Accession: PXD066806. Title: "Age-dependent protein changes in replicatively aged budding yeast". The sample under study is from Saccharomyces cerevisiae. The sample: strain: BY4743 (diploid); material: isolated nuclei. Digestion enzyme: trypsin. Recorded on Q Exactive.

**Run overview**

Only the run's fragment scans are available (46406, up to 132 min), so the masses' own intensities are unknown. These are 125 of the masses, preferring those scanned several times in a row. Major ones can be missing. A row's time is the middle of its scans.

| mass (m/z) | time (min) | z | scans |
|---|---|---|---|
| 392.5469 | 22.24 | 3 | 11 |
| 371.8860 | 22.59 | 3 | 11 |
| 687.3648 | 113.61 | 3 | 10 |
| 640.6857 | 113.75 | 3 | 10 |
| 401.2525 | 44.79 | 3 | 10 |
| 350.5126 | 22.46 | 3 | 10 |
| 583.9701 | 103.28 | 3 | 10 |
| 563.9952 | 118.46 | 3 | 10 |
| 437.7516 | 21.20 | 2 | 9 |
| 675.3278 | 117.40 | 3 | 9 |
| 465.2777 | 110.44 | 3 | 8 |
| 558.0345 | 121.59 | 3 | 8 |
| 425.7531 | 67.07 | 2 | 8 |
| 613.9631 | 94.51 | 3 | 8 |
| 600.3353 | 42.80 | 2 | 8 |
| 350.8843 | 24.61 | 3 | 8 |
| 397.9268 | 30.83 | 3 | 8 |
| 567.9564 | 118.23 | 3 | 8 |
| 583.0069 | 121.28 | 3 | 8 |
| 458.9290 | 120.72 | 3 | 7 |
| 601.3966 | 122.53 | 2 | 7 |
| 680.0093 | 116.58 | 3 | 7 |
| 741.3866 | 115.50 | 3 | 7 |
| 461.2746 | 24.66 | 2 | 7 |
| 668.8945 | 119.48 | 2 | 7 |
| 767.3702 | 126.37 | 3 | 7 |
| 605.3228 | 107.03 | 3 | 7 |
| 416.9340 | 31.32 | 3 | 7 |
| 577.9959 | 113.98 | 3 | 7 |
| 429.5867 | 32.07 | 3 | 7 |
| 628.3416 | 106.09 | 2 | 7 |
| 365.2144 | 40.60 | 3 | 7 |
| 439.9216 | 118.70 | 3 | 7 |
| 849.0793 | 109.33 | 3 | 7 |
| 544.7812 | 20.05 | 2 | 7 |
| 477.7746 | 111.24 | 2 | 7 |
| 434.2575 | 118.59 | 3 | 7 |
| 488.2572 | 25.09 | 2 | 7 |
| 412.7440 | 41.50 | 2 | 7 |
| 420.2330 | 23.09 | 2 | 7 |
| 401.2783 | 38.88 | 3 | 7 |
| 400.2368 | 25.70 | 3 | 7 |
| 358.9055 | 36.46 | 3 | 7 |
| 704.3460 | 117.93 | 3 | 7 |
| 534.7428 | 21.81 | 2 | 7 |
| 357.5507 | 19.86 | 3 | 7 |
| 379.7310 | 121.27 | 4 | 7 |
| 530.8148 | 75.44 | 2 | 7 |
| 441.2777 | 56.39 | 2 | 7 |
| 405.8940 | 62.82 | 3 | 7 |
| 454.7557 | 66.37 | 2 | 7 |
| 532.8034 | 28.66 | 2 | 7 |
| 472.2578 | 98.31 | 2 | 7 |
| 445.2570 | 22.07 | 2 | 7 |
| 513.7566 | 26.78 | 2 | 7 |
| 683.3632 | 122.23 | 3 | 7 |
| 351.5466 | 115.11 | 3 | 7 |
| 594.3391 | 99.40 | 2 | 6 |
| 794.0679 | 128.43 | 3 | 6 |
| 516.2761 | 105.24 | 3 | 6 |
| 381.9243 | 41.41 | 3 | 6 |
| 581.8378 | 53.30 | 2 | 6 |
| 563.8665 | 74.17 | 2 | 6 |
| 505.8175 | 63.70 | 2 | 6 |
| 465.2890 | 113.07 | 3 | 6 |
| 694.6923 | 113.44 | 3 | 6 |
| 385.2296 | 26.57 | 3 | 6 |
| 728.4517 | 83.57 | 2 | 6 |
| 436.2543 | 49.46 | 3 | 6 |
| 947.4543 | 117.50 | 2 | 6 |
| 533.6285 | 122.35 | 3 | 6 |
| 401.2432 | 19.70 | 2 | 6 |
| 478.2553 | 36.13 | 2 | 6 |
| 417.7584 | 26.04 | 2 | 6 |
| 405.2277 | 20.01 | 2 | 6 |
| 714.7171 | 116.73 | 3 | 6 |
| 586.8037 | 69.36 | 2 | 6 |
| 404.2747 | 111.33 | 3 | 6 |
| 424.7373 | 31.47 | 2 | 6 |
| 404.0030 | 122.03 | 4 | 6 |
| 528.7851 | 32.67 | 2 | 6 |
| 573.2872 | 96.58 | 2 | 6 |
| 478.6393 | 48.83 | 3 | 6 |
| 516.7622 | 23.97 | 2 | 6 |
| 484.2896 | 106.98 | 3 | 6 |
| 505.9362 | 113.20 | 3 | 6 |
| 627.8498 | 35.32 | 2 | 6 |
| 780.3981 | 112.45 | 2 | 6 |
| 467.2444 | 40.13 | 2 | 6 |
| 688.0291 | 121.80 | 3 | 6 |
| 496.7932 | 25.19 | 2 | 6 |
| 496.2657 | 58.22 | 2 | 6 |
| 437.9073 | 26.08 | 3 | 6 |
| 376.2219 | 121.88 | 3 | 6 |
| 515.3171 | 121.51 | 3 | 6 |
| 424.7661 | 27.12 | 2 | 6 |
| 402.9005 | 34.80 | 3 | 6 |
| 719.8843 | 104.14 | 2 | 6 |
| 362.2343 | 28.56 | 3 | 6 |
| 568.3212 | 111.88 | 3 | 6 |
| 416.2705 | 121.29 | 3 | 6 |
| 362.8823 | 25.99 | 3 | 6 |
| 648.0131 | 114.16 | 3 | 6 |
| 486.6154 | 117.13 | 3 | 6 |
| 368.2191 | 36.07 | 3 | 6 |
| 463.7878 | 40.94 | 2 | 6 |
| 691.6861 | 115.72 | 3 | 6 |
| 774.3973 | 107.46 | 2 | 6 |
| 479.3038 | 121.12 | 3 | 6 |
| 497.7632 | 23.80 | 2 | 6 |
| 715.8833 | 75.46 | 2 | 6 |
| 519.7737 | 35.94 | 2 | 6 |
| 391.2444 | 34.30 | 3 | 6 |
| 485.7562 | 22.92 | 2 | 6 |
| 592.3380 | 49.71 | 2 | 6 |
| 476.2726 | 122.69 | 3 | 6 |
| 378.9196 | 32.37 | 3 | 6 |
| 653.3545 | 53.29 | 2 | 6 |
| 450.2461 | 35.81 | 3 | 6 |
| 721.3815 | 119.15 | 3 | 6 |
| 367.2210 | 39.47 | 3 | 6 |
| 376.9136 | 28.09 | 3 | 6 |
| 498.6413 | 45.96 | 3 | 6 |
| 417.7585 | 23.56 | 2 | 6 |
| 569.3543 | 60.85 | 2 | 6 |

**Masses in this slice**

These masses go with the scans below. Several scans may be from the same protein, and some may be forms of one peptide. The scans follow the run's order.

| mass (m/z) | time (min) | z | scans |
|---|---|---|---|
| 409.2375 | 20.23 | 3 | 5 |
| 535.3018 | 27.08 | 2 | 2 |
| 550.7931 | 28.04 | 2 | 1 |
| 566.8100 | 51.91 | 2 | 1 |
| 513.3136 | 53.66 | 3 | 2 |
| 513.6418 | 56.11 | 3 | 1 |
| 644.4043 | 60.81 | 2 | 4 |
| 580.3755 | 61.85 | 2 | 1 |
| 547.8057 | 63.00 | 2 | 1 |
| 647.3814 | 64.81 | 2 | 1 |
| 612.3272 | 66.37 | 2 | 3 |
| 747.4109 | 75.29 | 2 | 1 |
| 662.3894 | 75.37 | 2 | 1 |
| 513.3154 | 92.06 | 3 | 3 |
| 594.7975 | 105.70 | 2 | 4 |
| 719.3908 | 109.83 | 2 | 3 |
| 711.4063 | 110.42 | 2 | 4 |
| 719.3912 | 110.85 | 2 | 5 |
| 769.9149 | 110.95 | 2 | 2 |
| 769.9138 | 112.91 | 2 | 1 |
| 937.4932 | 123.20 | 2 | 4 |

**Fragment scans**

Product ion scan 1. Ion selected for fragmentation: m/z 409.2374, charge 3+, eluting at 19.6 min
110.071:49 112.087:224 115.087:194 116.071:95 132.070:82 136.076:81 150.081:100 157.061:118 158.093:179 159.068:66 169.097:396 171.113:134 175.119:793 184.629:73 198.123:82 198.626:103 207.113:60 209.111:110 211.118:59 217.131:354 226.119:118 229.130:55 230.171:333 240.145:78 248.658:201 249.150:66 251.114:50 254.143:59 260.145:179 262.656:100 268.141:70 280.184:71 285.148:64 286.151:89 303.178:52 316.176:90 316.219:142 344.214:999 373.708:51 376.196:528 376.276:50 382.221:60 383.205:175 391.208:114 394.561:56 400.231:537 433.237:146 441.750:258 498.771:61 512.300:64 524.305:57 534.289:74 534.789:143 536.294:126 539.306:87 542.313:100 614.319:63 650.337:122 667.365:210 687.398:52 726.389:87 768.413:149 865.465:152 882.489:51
Candidate: [TMT6plex]-NPTQRPQR - 0.99
Fragment assignments: 344.214 = b1, 175.119 = y1, 400.231 = y3, 230.171 = whole tag, 441.750 = y7++, 112.087 = Imm-R-NH3, 667.365 = y5-NH3, 158.093 = y1-NH3, 383.205 = y3-NH3, 865.465 = y7-NH3, 768.413 = y6-NH3, 433.237 = y7-NH3++, 316.219 = a1, 226.119 = internal PQ, 542.313 = b3, 286.151 = y2-NH3, 539.306 = y4-NH3, 198.123 = internal PQ-CO, 382.221 = y3-H2O, 524.305 = b3-H2O, 303.178 = y2, 882.489 = y7

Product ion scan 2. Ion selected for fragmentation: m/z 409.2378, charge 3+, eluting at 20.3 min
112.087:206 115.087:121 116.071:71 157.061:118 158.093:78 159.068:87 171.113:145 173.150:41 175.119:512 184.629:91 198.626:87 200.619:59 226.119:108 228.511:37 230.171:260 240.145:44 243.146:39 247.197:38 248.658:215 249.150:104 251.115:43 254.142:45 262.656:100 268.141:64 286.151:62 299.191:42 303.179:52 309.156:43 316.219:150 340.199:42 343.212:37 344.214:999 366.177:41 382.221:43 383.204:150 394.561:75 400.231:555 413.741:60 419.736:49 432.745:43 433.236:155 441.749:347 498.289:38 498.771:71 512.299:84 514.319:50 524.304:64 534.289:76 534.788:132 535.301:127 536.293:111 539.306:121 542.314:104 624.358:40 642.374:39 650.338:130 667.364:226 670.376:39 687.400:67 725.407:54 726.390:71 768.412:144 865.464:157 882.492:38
The same precursor as scan 1. The peaks in common include that scan's b1, b3, y1, y2, y3, y7 and y7++.
Candidate: [TMT6plex]-NPTQRPQR - 0.99
Fragment assignments: 344.214 = b1, 400.231 = y3, 175.119 = y1, 441.749 = y7++, 230.171 = whole tag, 667.364 = y5-NH3, 112.087 = Imm-R-NH3, 865.464 = y7-NH3, 433.236 = y7-NH3++, 383.204 = y3-NH3, 316.219 = a1, 768.412 = y6-NH3, 539.306 = y4-NH3, 226.119 = internal PQ, 542.314 = b3, 158.093 = y1-NH3, 524.304 = b3-H2O, 286.151 = y2-NH3, 413.741 = b5++, 200.619 = y3++, 303.179 = y2, 514.319 = a3, 382.221 = y3-H2O, 432.745 = y7-H2O++, 642.374 = a4, 670.376 = b4, 882.492 = y7

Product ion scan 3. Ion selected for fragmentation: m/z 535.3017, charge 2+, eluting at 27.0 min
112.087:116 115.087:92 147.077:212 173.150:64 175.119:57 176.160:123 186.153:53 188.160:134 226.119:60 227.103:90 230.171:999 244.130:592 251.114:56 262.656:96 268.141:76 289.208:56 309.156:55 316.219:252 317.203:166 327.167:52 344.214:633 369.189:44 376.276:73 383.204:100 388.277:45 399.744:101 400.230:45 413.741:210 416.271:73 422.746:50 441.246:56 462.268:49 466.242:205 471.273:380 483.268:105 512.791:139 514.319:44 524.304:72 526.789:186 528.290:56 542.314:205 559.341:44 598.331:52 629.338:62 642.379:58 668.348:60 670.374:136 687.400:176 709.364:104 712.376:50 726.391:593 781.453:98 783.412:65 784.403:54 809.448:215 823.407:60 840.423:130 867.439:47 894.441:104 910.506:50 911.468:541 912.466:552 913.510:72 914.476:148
Against scan 1, the neutral mass is about 156.10 Da lighter. The peaks in common include that scan's b1 and b3. Moved by the same mass: scan 1's y2 to 147.077 (y1 here), y3 to 244.130 (y2 here), y7 to 726.391 (y6 here).
Candidate: [TMT6plex]-NPTQRPQ - 0.99
Fragment assignments: 230.171 = whole tag, 344.214 = b1, 726.391 = y6, 244.130 = y2, 316.219 = a1, 809.448 = b5-NH3, 147.077 = y1, 413.741 = b5++, 542.314 = b3, 526.789 = parent-NH3++, 670.374 = b4, 112.087 = Imm-R-NH3, 483.268 = internal PTQR, 709.364 = y6-NH3, 383.204 = y3-NH3, 227.103 = y2-NH3, 524.304 = b3-H2O, 629.338 = y5, 226.119 = y2-H2O, 642.379 = a4, 528.290 = y4, 309.156 = internal PTQ-H2O, 327.167 = internal PTQ, 462.268 = b6++, 400.230 = y3, 514.319 = a3

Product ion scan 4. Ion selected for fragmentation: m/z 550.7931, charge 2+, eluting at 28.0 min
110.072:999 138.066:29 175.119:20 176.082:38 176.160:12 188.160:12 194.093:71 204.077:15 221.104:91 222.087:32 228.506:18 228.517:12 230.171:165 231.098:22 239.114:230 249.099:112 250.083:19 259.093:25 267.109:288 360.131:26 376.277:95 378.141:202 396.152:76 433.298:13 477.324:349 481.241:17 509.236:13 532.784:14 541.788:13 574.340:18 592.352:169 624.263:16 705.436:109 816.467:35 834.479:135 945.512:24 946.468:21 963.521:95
Candidate: HEEIDTK[TMT6plex] - 0.99
Fragment assignments: 110.072 = Imm-H, 477.324 = y2, 267.109 = b2, 239.114 = a2, 378.141 = b3-H2O, 592.352 = y3, 230.171 = whole tag, 834.479 = y5, 249.099 = b2-H2O, 705.436 = y4, 963.521 = y6, 376.277 = y1, 396.152 = b3, 816.467 = y5-H2O, 259.093 = internal EE, 945.512 = y6-H2O, 231.098 = internal EE-CO, 574.340 = y3-H2O, 481.241 = a4, 624.263 = b5, 541.788 = parent-H2O++, 509.236 = b4

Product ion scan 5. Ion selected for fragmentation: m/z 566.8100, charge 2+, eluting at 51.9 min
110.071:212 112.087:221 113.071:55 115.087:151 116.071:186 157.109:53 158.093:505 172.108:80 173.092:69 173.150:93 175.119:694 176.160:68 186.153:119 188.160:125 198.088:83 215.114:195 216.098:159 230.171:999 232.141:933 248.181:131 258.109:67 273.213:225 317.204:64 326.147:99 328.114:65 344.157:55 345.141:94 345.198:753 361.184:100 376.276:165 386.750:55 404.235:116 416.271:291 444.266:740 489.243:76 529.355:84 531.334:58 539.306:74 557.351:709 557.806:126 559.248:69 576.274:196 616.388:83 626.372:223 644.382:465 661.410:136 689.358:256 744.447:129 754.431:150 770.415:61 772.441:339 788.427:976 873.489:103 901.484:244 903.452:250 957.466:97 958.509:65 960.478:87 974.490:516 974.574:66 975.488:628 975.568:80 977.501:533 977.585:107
Candidate: [TMT6plex]-DVLSQEGR - 0.99
Fragment assignments: 230.171 = whole tag, 788.427 = y7, 232.141 = y2, 345.198 = b1, 444.266 = b2, 557.351 = b3, 175.119 = y1, 158.093 = y1-NH3, 644.382 = b4, 772.441 = b5, 416.271 = a2, 689.358 = y6, 901.484 = b6, 626.372 = b4-H2O, 112.087 = Imm-R-NH3, 576.274 = y5, 215.114 = y2-NH3, 216.098 = internal SQ, 754.431 = b5-H2O, 744.447 = a5, 557.806 = parent-H2O++, 873.489 = a6, 361.184 = y3, 345.141 = internal SQE, 529.355 = a3, 616.388 = a4, 198.088 = internal SQ-H2O, 489.243 = y4, 559.248 = y5-NH3, 258.109 = internal QE, 958.509 = b7, 317.204 = a1, 770.415 = y7-H2O, 344.157 = y3-NH3, 157.109 = y1-H2O

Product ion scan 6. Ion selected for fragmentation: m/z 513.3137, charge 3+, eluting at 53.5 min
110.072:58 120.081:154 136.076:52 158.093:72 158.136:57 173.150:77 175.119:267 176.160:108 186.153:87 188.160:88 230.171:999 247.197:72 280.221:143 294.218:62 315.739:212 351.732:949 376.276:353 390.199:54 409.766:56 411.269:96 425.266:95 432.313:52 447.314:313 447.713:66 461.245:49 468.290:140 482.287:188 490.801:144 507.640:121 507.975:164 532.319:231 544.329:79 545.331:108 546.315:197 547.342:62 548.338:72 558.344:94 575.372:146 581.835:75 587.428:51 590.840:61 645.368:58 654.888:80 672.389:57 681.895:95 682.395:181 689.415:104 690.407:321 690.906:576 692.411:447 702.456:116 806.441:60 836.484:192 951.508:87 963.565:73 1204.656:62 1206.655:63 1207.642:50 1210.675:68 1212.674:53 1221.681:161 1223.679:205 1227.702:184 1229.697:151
Candidate: [TMT6plex]-K[TMT6plex]DFNQAK[TMT6plex] - 0.99
Fragment assignments: 230.171 = whole tag, 351.732 = b2++, 376.276 = y1, 447.314 = y2, 546.315 = b5++, 836.484 = y5, 482.287 = b4++, 507.975 = parent-NH3+++ isotope, 120.081 = Imm-F, 575.372 = y3, 507.640 = parent-NH3+++, 702.456 = b2, 689.415 = y4, 425.266 = b3++, 558.344 = y3-NH3, 951.508 = y6, 581.835 = b6++, 963.565 = b4, 294.218 = b1++, 672.389 = y4-NH3, 587.428 = b1

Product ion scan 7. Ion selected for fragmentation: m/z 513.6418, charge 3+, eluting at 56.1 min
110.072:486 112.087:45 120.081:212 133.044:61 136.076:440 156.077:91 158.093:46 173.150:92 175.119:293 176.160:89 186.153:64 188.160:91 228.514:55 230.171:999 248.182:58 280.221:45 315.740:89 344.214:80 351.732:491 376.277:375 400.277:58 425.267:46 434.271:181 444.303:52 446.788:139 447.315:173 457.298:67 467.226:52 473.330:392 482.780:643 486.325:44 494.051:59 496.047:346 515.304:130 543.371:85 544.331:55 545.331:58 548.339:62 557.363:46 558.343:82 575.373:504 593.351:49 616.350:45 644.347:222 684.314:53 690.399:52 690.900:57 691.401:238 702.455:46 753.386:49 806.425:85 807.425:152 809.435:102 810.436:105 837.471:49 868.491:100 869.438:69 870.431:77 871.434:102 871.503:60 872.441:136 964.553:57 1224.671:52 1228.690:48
Compared with scan 6, this peptide measures about 0.98 Da heavier. Shared peaks include scan 6's b2, b2++, b3++, y1, y2 and y3. Moved by the same mass, divided by the ion's charge: scan 6's b4 to 964.553, b4++ to 482.780, y4 to 690.399, y5 to 837.471.
Candidate: [TMT6plex]-K[TMT6plex]DFN[Deamidated]QAK[TMT6plex] - 0.99
Fragment assignments: 230.171 = whole tag, 482.780 = b4++, 575.373 = y3, 351.732 = b2++, 376.277 = y1, 120.081 = Imm-F, 447.315 = y2, 558.343 = y3-NH3, 964.553 = b4, 690.399 = y4, 837.471 = y5, 557.363 = y3-H2O, 702.455 = b2, 425.267 = b3++

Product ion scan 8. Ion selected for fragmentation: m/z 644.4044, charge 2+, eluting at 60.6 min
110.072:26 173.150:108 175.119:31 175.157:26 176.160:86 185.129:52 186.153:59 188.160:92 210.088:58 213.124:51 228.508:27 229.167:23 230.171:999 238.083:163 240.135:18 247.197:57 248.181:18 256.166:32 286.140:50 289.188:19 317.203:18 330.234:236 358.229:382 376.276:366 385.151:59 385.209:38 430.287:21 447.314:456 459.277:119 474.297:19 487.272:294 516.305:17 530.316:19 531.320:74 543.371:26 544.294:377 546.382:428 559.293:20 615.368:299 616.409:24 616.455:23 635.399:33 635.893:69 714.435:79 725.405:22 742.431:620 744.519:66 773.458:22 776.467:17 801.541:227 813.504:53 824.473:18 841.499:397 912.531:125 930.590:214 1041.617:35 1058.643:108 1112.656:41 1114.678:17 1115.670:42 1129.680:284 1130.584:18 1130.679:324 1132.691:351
Candidate: [TMT6plex]-QEGVVVAK[TMT6plex] - 0.99
Fragment assignments: 230.171 = whole tag, 742.431 = b5, 447.314 = y2, 546.382 = y3, 841.499 = b6, 358.229 = b1, 544.294 = b3, 376.276 = y1, 487.272 = b2, 330.234 = a1, 801.541 = y6, 930.590 = y7, 912.531 = b7, 459.277 = a2, 714.435 = a5, 635.893 = parent-NH3++, 744.519 = y5, 813.504 = a6, 286.140 = internal EGV, 385.209 = internal EGVV, 635.399 = parent-H2O++, 256.166 = internal GVV, 725.405 = b5-NH3, 430.287 = y2-NH3, 824.473 = b6-NH3

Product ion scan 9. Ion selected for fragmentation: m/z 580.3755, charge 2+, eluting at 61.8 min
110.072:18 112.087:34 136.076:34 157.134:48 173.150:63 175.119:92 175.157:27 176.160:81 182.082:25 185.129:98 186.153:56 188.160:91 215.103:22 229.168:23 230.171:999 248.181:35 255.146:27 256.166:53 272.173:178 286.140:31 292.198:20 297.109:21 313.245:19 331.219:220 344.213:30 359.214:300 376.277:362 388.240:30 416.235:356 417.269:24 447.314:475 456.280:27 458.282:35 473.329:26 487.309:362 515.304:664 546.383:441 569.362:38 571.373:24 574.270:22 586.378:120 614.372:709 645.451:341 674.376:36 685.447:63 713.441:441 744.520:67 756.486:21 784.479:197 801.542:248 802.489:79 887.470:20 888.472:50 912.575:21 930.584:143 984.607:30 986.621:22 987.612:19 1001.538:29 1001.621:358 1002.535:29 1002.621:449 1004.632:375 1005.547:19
Against scan 8, this peptide measures about 128.06 Da lighter. The peaks in common include scan 8's y1, y2, y3, y5 and y6. Moved by the same mass: scan 8's b2 to 359.214 (b1 here), b3 to 416.235 (b2 here), b5 to 614.372 (b4 here), b6 to 713.441 (b5 here), b7 to 784.479 (b6 here).
Candidate: [TMT6plex]-EGVVVAK[TMT6plex] - 0.99
Fragment assignments: 230.171 = whole tag, 614.372 = b4, 515.304 = b3, 447.314 = y2, 546.383 = y3, 713.441 = b5, 376.277 = y1, 487.309 = a3, 416.235 = b2, 645.451 = y4, 359.214 = b1, 801.542 = y6, 331.219 = a1, 784.479 = b6, 586.378 = a4, 744.520 = y5, 685.447 = a5, 256.166 = internal GVV, 388.240 = a2, 571.373 = parent-H2O++, 756.486 = a6

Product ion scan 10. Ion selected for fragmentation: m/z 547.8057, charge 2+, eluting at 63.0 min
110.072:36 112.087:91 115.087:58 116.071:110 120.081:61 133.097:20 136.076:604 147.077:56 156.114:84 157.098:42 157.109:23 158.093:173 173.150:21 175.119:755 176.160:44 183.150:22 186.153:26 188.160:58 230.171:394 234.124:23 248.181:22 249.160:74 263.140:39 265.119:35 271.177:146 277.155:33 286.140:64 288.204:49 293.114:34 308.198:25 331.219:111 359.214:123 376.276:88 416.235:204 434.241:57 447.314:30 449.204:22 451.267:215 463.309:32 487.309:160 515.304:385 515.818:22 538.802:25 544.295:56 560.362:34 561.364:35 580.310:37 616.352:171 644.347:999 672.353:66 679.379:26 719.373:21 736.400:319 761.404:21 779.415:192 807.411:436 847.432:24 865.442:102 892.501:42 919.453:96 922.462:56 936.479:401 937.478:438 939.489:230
Candidate: [TMT6plex]-EGVEYLR - 0.99
Fragment assignments: 644.347 = b4, 175.119 = y1, 136.076 = Imm-Y, 807.411 = b5, 230.171 = whole tag, 515.304 = b3, 736.400 = y6, 451.267 = y3, 416.235 = b2, 779.415 = a5, 158.093 = y1-NH3, 616.352 = a4, 487.309 = a3, 271.177 = y2-NH3, 359.214 = b1, 331.219 = a1, 112.087 = Imm-R-NH3, 249.160 = internal YL-CO, 286.140 = internal GVE, 434.241 = y3-NH3, 288.204 = y2, 157.098 = internal GV, 580.310 = y4, 265.119 = internal EY-CO, 293.114 = internal EY, 277.155 = internal YL, 679.379 = y5, 538.802 = parent-H2O++, 157.109 = y1-H2O, 449.204 = internal GVEY, 719.373 = y6-NH3

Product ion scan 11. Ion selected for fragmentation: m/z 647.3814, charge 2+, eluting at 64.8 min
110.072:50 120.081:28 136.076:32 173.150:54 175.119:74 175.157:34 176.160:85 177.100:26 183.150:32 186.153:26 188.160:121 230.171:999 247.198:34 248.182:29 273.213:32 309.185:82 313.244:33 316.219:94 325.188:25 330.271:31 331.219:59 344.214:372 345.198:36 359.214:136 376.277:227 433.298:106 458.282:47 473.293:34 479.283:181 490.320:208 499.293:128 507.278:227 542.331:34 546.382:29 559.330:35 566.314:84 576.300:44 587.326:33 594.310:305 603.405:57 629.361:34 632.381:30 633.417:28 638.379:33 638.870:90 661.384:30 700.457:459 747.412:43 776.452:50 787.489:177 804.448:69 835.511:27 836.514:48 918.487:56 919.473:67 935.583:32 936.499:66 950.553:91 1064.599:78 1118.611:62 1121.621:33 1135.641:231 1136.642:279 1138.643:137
Candidate: [TMT6plex]-NYSPINK[TMT6plex] - 0.99
Fragment assignments: 230.171 = whole tag, 700.457 = y4, 344.214 = b1, 594.310 = b3, 507.278 = b2, 376.277 = y1, 490.320 = y2, 479.283 = a2, 787.489 = y5, 316.219 = a1, 950.553 = y6, 638.870 = parent-NH3++, 566.314 = a3, 804.448 = b5, 603.405 = y3, 918.487 = b6, 776.452 = a5, 576.300 = b3-H2O, 473.293 = y2-NH3, 638.379 = parent-H2O++, 136.076 = Imm-Y, 325.188 = internal PIN

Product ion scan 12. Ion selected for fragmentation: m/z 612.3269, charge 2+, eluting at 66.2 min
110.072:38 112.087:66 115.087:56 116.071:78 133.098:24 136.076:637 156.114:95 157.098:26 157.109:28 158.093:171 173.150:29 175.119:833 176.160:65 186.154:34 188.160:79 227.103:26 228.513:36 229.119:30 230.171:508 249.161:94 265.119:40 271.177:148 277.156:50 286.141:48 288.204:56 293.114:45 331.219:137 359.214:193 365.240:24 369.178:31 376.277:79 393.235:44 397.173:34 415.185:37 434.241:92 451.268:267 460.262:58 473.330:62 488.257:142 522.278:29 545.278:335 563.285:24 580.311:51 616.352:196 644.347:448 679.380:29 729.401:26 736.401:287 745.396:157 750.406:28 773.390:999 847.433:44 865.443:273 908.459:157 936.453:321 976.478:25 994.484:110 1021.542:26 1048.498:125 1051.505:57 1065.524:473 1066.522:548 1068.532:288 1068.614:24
Against scan 10, the neutral mass is about 129.04 Da heavier. Shared peaks include that scan's b1, y1, y2, y3, y4, y5 and y6. Shifted by that mass: that scan's b2 to 545.278 (b3 here), b3 to 644.347 (b4 here), b4 to 773.390 (b5 here), b5 to 936.453 (b6 here).
Candidate: [TMT6plex]-EEGVEYLR - 0.99
Fragment assignments: 773.390 = b5, 175.119 = y1, 136.076 = Imm-Y, 230.171 = whole tag, 644.347 = b4, 545.278 = b3, 936.453 = b6, 736.401 = y6, 865.443 = y7, 451.268 = y3, 616.352 = a4, 359.214 = b1, 158.093 = y1-NH3, 745.396 = a5, 908.459 = a6, 271.177 = y2-NH3, 488.257 = b2, 331.219 = a1, 249.161 = internal YL-CO, 434.241 = y3-NH3, 112.087 = Imm-R-NH3, 460.262 = a2, 288.204 = y2, 580.311 = y4, 277.156 = internal YL, 286.141 = internal EGV, 293.114 = internal EY, 847.433 = y7-H2O, 265.119 = internal EY-CO, 415.185 = internal EGVE, 229.119 = internal VE, 679.380 = y5, 157.109 = y1-H2O, 157.098 = internal GV, 563.285 = y4-NH3

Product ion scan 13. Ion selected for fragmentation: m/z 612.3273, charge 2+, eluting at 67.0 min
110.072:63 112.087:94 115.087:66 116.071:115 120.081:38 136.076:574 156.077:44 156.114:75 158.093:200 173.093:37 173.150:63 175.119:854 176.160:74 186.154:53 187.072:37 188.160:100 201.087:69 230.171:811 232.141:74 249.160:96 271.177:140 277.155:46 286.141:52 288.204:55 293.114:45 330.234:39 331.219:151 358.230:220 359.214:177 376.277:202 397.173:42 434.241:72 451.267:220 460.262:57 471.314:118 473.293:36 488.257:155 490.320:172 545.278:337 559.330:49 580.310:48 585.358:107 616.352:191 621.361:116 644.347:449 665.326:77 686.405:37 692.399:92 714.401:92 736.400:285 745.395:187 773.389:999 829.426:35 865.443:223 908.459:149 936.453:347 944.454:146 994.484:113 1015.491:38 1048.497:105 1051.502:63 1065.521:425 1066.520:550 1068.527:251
The same precursor as scan 12. Shared peaks include that scan's b5, b6, y1, y2, y3, y4, y6 and y7.
Candidate: [TMT6plex]-EEGVEYLR - 0.99
Fragment assignments: 773.389 = b5, 175.119 = y1, 230.171 = whole tag, 136.076 = Imm-Y, 644.347 = b4, 936.453 = b6, 545.278 = b3, 736.400 = y6, 865.443 = y7, 451.267 = y3, 158.093 = y1-NH3, 616.352 = a4, 745.395 = a5, 359.214 = b1, 488.257 = b2, 331.219 = a1, 908.459 = a6, 271.177 = y2-NH3, 249.160 = internal YL-CO, 112.087 = Imm-R-NH3, 434.241 = y3-NH3, 460.262 = a2, 288.204 = y2, 286.141 = internal EGV, 580.310 = y4, 277.155 = internal YL, 293.114 = internal EY, 187.072 = internal EG

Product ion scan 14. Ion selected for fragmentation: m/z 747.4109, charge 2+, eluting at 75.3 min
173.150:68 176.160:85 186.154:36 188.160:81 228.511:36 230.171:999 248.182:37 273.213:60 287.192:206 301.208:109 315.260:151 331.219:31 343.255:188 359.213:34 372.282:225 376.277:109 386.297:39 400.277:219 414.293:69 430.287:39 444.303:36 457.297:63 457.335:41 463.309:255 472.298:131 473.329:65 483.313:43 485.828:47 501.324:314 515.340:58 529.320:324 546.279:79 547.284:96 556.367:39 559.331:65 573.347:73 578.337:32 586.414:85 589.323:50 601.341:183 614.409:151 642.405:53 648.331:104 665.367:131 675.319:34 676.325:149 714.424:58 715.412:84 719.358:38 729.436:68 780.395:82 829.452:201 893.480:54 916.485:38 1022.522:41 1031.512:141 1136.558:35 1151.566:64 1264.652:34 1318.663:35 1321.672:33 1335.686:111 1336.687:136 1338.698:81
Candidate: [TMT6plex]-LEEIDSDSK[TMT6plex] - 0.99
Fragment assignments: 230.171 = whole tag, 463.309 = y2, 829.452 = b5, 343.255 = b1, 601.341 = b3, 315.260 = a1, 1031.512 = b7, 472.298 = b2, 665.367 = y4, 376.277 = y1, 780.395 = y5, 573.347 = a3, 1151.566 = y8, 714.424 = b4, 893.480 = y6, 1022.522 = y7, 916.485 = b6, 444.303 = a2, 578.337 = y3

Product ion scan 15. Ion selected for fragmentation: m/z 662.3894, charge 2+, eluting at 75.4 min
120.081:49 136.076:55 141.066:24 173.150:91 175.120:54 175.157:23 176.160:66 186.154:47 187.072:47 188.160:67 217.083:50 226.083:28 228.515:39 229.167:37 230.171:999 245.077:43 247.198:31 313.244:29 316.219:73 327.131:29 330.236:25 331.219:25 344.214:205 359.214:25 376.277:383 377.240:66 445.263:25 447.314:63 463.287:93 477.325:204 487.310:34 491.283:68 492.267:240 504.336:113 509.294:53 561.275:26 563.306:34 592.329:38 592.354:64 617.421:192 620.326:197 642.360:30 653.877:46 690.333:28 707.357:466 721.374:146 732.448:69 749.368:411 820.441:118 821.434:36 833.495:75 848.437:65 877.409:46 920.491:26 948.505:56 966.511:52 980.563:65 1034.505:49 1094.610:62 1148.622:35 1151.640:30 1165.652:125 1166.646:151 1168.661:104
Candidate: [TMT6plex]-NFTDIQK[TMT6plex] - 0.99
Fragment assignments: 230.171 = whole tag, 707.357 = b4, 376.277 = y1, 344.214 = b1, 617.421 = y3, 820.441 = b5, 504.336 = y2, 463.287 = a2, 833.495 = y5, 316.219 = a1, 732.448 = y4, 491.283 = b2, 980.563 = y6, 948.505 = b6, 120.081 = Imm-F, 653.877 = parent-NH3++, 592.329 = b3, 487.310 = y2-NH3, 690.333 = b4-NH3

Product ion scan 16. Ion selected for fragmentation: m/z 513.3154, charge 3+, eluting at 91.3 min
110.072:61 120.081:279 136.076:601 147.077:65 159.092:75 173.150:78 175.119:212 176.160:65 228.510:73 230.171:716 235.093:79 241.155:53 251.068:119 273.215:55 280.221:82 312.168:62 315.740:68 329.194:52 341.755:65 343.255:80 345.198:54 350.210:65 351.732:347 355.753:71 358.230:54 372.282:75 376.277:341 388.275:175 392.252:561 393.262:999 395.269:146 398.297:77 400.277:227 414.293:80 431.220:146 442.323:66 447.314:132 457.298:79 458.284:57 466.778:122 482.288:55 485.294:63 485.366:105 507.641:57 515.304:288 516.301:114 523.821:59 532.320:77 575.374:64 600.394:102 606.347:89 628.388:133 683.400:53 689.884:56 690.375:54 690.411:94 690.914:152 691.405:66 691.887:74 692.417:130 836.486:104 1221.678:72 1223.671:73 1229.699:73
The same precursor as scan 6, but 38 min later. Shared peaks include scan 6's b2++, b4++, y1, y2, y3 and y5.
Candidate: [TMT6plex]-K[TMT6plex]DFNQAK[TMT6plex] - 0.98
Fragment assignments: 230.171 = whole tag, 351.732 = b2++, 376.277 = y1, 120.081 = Imm-F, 447.314 = y2, 836.486 = y5, 575.374 = y3, 507.641 = parent-NH3+++, 482.288 = b4++

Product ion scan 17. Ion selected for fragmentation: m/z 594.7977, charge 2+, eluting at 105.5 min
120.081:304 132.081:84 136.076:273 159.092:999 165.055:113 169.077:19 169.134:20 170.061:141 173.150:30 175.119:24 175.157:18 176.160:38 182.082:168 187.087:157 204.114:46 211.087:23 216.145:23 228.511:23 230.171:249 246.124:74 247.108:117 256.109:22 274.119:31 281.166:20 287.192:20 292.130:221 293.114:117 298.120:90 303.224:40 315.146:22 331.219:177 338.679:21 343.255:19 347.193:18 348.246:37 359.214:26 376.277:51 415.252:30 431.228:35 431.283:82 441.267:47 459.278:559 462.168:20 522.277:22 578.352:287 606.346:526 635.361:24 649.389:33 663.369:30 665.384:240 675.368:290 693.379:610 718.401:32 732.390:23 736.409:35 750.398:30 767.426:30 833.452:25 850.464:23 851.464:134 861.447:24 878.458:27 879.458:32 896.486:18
Candidate: [TMT6plex]-TQFSWQY - 0.98
Fragment assignments: 159.092 = Imm-W, 693.379 = b4, 459.278 = b2, 606.346 = b3, 120.081 = Imm-F, 675.368 = b4-H2O, 578.352 = a3, 136.076 = Imm-Y, 230.171 = whole tag, 665.384 = a4, 292.130 = y2-H2O, 331.219 = b1, 182.082 = y1, 851.464 = a5, 293.114 = y2-NH3, 431.283 = a2, 246.124 = internal SW-CO, 441.267 = b2-H2O, 303.224 = a1, 879.458 = b5, 274.119 = internal SW, 861.447 = b5-H2O, 315.146 = internal WQ, 256.109 = internal SW-H2O

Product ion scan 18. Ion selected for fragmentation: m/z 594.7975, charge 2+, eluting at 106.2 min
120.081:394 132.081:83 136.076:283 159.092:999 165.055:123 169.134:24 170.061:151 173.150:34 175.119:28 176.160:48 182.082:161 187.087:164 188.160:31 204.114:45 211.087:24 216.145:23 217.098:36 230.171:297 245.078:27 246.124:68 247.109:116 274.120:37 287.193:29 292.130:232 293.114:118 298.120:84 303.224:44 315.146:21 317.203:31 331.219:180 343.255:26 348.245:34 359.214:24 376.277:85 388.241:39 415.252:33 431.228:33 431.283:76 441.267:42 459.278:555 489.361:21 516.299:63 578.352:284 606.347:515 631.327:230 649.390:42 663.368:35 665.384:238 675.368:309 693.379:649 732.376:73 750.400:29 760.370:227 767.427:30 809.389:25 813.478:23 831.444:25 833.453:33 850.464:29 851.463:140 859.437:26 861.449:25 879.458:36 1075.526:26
Same precursor as scan 17. The peaks in common include that scan's b1, b2, b3, b4, b5 and y1.
Candidate: [TMT6plex]-TQFSWQY - 0.98
Fragment assignments: 159.092 = Imm-W, 693.379 = b4, 459.278 = b2, 606.347 = b3, 120.081 = Imm-F, 675.368 = b4-H2O, 230.171 = whole tag, 578.352 = a3, 136.076 = Imm-Y, 665.384 = a4, 292.130 = y2-H2O, 331.219 = b1, 182.082 = y1, 851.463 = a5, 293.114 = y2-NH3, 431.283 = a2, 246.124 = internal SW-CO, 303.224 = a1, 441.267 = b2-H2O, 274.120 = internal SW, 879.458 = b5, 861.449 = b5-H2O, 315.146 = internal WQ

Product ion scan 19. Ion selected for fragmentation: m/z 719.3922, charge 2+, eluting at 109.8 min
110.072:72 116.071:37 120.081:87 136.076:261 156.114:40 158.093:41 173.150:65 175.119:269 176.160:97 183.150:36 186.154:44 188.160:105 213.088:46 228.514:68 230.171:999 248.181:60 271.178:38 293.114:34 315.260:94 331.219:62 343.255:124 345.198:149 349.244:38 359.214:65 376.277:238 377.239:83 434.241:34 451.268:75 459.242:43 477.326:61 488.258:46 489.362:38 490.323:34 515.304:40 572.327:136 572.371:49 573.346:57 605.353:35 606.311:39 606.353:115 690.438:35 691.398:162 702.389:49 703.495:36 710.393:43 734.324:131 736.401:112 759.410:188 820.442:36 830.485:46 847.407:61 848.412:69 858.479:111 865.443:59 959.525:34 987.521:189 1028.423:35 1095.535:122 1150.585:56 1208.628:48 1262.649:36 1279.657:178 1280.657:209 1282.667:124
Compared with scan 13, the neutral mass is about 214.13 Da heavier. The peaks in common include that scan's y1, y3, y6 and y7. Shifted by that mass: scan 13's b1 to 573.346 (b3 here), b2 to 702.389 (b4 here), b3 to 759.410 (b5 here), b4 to 858.479 (b6 here), b5 to 987.521 (b7 here).
Candidate: [TMT6plex]-LTEEGVEYLR - 0.99
Fragment assignments: 230.171 = whole tag, 175.119 = y1, 136.076 = Imm-Y, 987.521 = b7, 759.410 = b5, 343.255 = b1, 1095.535 = y9, 736.401 = y6, 858.479 = b6, 315.260 = a1, 451.268 = y3, 848.412 = y7-NH3, 865.443 = y7, 573.346 = b3, 1150.585 = b8, 702.389 = b4, 830.485 = a6, 710.393 = parent-H2O++, 158.093 = y1-NH3, 271.178 = y2-NH3, 434.241 = y3-NH3, 959.525 = a7

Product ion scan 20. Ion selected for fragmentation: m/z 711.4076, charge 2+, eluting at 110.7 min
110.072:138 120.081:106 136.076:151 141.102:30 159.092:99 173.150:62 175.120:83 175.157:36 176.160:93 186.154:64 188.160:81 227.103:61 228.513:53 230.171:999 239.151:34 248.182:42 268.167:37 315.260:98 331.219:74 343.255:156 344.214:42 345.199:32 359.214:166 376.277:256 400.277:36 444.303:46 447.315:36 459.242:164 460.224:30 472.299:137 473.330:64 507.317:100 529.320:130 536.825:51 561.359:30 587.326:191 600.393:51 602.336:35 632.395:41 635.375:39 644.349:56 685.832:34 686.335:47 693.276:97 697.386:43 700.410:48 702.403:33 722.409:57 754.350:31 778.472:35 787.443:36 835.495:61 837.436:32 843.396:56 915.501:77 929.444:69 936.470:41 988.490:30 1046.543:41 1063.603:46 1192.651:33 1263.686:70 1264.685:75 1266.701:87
Candidate: [TMT6plex]-ELDLSQMK[TMT6plex] - 0.99
Fragment assignments: 230.171 = whole tag, 376.277 = y1, 587.326 = b3, 359.214 = b1, 472.299 = b2, 507.317 = y2, 915.501 = b6, 331.219 = a1, 835.495 = y5, 722.409 = y4, 700.410 = b4, 1063.603 = y7, 444.303 = a2, 1046.543 = b7, 635.375 = y3, 787.443 = b5, 702.403 = parent-H2O++, 460.224 = internal LSQM

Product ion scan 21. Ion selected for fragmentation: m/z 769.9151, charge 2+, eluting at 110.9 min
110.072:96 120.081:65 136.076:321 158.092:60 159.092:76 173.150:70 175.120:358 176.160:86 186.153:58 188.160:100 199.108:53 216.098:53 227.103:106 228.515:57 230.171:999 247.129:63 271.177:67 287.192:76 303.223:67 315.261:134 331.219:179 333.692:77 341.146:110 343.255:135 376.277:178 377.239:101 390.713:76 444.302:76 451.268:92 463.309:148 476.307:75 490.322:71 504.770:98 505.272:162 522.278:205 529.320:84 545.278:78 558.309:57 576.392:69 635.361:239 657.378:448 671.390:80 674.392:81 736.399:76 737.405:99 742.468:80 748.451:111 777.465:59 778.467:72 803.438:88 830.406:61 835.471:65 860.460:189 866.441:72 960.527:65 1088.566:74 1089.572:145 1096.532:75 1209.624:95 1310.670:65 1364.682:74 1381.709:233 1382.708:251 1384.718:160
Relative to scan 19, this peptide measures about 101.05 Da heavier. The peaks in common include scan 19's y1, y3 and y6. Shifted by that mass: that scan's b1 to 444.302 (b2 here), b3 to 674.392 (b4 here), b4 to 803.438 (b5 here), b5 to 860.460 (b6 here), b7 to 1088.566 (b8 here).
Candidate: [TMT6plex]-TLTEEGVEYLR - 0.99
Fragment assignments: 230.171 = whole tag, 175.120 = y1, 136.076 = Imm-Y, 860.460 = b6, 331.219 = b1, 451.268 = y3, 803.438 = b5, 674.392 = b4, 444.302 = b2, 736.399 = y6, 1088.566 = b8, 303.223 = a1, 271.177 = y2-NH3, 158.092 = y1-NH3

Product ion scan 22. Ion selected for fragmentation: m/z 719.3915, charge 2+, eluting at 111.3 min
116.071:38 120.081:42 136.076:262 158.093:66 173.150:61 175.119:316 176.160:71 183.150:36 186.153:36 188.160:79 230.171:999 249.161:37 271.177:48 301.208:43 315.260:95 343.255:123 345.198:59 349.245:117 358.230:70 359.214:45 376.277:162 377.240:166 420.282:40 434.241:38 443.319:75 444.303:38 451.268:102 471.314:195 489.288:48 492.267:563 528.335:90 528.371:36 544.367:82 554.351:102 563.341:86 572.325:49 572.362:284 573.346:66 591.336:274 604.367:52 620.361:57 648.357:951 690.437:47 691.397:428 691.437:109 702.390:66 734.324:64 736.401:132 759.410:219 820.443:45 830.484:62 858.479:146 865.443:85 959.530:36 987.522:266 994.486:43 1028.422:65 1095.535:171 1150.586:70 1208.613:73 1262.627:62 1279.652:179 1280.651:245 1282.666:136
Same precursor as scan 19, but 2 min later. Recurring here: scan 19's b6, b7, b8, y1, y3, y6, y7 and y9.
Candidate: [TMT6plex]-LTEEGVEYLR - 0.99
Fragment assignments: 230.171 = whole tag, 175.119 = y1, 987.522 = b7, 136.076 = Imm-Y, 759.410 = b5, 1095.535 = y9, 858.479 = b6, 736.401 = y6, 343.255 = b1, 451.268 = y3, 315.260 = a1, 865.443 = y7, 1150.586 = b8, 702.390 = b4, 158.093 = y1-NH3, 573.346 = b3, 830.484 = a6, 271.177 = y2-NH3, 994.486 = y8, 434.241 = y3-NH3, 444.303 = b2, 959.530 = a7

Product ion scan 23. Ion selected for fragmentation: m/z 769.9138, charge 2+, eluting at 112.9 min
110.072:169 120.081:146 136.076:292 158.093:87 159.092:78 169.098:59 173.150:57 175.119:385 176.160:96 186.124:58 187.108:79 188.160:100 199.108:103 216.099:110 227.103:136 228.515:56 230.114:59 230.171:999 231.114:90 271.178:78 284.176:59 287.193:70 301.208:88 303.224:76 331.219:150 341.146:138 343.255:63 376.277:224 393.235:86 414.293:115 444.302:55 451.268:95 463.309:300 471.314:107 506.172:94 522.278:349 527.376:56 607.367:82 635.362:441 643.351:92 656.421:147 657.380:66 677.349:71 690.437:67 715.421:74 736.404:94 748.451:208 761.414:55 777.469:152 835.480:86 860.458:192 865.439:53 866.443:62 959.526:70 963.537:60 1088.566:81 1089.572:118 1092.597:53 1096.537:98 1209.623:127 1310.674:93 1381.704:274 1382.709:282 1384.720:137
Same precursor as scan 21, but 2 min later. The peaks in common include scan 21's b1, b2, b6, b8, y1, y3 and y6.
Candidate: [TMT6plex]-TLTEEGVEYLR - 0.99
Fragment assignments: 230.171 = whole tag, 175.119 = y1, 136.076 = Imm-Y, 860.458 = b6, 331.219 = b1, 451.268 = y3, 736.404 = y6, 158.093 = y1-NH3, 1088.566 = b8, 271.178 = y2-NH3, 303.224 = a1, 959.526 = b7, 444.302 = b2, 865.439 = y7

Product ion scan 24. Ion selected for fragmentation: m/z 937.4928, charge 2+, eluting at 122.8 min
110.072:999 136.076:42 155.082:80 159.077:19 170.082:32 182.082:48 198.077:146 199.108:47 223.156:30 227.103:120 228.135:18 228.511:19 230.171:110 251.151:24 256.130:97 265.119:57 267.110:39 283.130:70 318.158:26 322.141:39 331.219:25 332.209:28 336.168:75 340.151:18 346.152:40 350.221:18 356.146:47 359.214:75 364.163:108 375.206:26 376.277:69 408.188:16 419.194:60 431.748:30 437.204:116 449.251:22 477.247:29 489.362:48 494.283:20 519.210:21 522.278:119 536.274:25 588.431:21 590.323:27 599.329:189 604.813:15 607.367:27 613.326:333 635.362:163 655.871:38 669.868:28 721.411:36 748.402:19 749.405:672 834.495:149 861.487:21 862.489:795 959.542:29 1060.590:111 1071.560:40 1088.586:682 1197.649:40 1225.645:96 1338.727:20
Candidate: [TMT6plex]-EYLNLPEHIVPGTY - 0.99
Fragment assignments: 110.072 = Imm-H, 862.489 = b5, 1088.586 = b7, 749.405 = b4, 613.326 = b8++, 635.362 = b3, 834.495 = a5, 227.103 = internal PE, 522.278 = b2, 437.204 = y4, 1060.590 = a7, 230.171 = whole tag, 364.163 = internal PEH, 256.130 = internal PGT, 1225.645 = b8, 155.082 = internal PG, 359.214 = b1, 283.130 = y2, 419.194 = y4-H2O, 265.119 = y2-H2O, 182.082 = y1, 199.108 = internal PE-CO, 136.076 = Imm-Y, 1071.560 = b7-NH3, 346.152 = internal PEH-H2O, 1197.649 = a8, 322.141 = y3-H2O, 267.110 = internal EH, 721.411 = a4, 223.156 = internal HI-CO, 959.542 = b6, 477.247 = internal LPEH, 669.868 = b9++, 607.367 = a3, 536.274 = y5, 331.219 = a1, 251.151 = internal HI, 494.283 = a2, 1338.727 = b9, 159.077 = internal GT, 350.221 = internal HIV, 340.151 = y3, 228.135 = internal LN, 604.813 = b8-NH3++

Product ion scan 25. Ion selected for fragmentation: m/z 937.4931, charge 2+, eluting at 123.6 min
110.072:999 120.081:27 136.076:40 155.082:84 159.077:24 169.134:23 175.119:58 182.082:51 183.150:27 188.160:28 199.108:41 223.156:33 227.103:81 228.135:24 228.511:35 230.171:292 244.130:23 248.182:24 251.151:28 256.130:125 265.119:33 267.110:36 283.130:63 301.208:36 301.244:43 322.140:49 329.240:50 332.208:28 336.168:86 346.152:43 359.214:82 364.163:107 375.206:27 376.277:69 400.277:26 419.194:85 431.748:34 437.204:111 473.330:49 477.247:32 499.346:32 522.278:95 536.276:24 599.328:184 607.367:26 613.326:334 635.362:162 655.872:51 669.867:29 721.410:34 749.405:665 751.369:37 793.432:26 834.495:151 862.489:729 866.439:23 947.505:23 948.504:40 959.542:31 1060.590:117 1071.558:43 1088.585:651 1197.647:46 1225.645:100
Same precursor as scan 24. The peaks in common include scan 24's b7, b8, b8++, b9++, y1, y2, y4 and y5.
Candidate: [TMT6plex]-EYLNLPEHIVPGTY - 0.99
Fragment assignments: 110.072 = Imm-H, 862.489 = b5, 749.405 = b4, 1088.585 = b7, 613.326 = b8++, 230.171 = whole tag, 635.362 = b3, 834.495 = a5, 256.130 = internal PGT, 1060.590 = a7, 437.204 = y4, 364.163 = internal PEH, 1225.645 = b8, 522.278 = b2, 419.194 = y4-H2O, 155.082 = internal PG, 359.214 = b1, 227.103 = internal PE, 283.130 = y2, 182.082 = y1, 322.140 = y3-H2O, 1197.647 = a8, 1071.558 = b7-NH3, 346.152 = internal PEH-H2O, 199.108 = internal PE-CO, 136.076 = Imm-Y, 267.110 = internal EH, 721.410 = a4, 223.156 = internal HI-CO, 265.119 = y2-H2O, 477.247 = internal LPEH, 959.542 = b6, 669.867 = b9++, 251.151 = internal HI, 607.367 = a3, 228.135 = internal LN, 159.077 = internal GT, 536.276 = y5

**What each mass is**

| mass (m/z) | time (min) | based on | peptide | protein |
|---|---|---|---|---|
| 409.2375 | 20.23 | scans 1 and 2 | [TMT6plex]-NPTQRPQR | RPS10A |
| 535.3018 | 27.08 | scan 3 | [TMT6plex]-NPTQRPQ | RPS10A |
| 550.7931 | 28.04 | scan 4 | HEEIDTK[TMT6plex] | RPS10A (or a close relative) |
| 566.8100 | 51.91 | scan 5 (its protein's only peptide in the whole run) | [TMT6plex]-DVLSQEGR | SCH9 (rests on one peptide) |
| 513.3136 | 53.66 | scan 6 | [TMT6plex]-K[TMT6plex]DFNQAK[TMT6plex] | RPS10A (or a close relative) |
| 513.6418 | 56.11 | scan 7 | [TMT6plex]-K[TMT6plex]DFN[Deamidated]QAK[TMT6plex] | RPS10A (or a close relative) |
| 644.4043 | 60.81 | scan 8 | [TMT6plex]-QEGVVVAK[TMT6plex] | RPS10A (or a close relative) |
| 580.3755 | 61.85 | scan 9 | [TMT6plex]-EGVVVAK[TMT6plex] | RPS10A (or a close relative) |
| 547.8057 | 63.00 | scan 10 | [TMT6plex]-EGVEYLR | RPS10A (or a close relative) |
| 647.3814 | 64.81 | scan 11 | [TMT6plex]-NYSPINK[TMT6plex] | PUN1 |
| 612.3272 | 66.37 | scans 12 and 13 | [TMT6plex]-EEGVEYLR | RPS10A (or a close relative) |
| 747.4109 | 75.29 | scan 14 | [TMT6plex]-LEEIDSDSK[TMT6plex] | COQ5 |
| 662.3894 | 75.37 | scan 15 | [TMT6plex]-NFTDIQK[TMT6plex] | COQ5 |
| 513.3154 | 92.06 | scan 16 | [TMT6plex]-K[TMT6plex]DFNQAK[TMT6plex] | RPS10A (or a close relative) |
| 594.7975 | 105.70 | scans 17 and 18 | [TMT6plex]-TQFSWQY | RPS10A (or a close relative) |
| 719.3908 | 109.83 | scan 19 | [TMT6plex]-LTEEGVEYLR | RPS10A (or a close relative) |
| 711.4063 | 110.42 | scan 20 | [TMT6plex]-ELDLSQMK[TMT6plex] | PUN1 |
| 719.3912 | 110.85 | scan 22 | [TMT6plex]-LTEEGVEYLR | RPS10A (or a close relative) |
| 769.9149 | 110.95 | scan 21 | [TMT6plex]-TLTEEGVEYLR | RPS10A (or a close relative) |
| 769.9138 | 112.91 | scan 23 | [TMT6plex]-TLTEEGVEYLR | RPS10A (or a close relative) |
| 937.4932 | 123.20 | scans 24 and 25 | [TMT6plex]-EYLNLPEHIVPGTY | RPS10A (or a close relative) |

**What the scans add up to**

- Scans 1, 2, 3, 4, 6, 7, 8, 9, 10, 12, 13, 16, 17, 18, 19, 21, 22, 23, 24 and 25: 12 peptides of Small ribosomal subunit protein eS10A (RPS10A, Q08745). These scans cover residues 17-38, 57-63, 67-91 and 96-103 of its 105 residues. 10 of the peptides could also come from a close relative.
- Scans 11 and 20: 2 peptides of Protein PUN1 (PUN1, Q06991). These scans cover residues 31-37 and 42-49 of its 263 residues.
- Scans 14 and 15: 2 peptides of 2-methoxy-6-polyprenyl-1,4-benzoquinol methylase, mitochondrial (COQ5, P49017). These scans cover residues 183-191 and 202-208 of its 307 residues.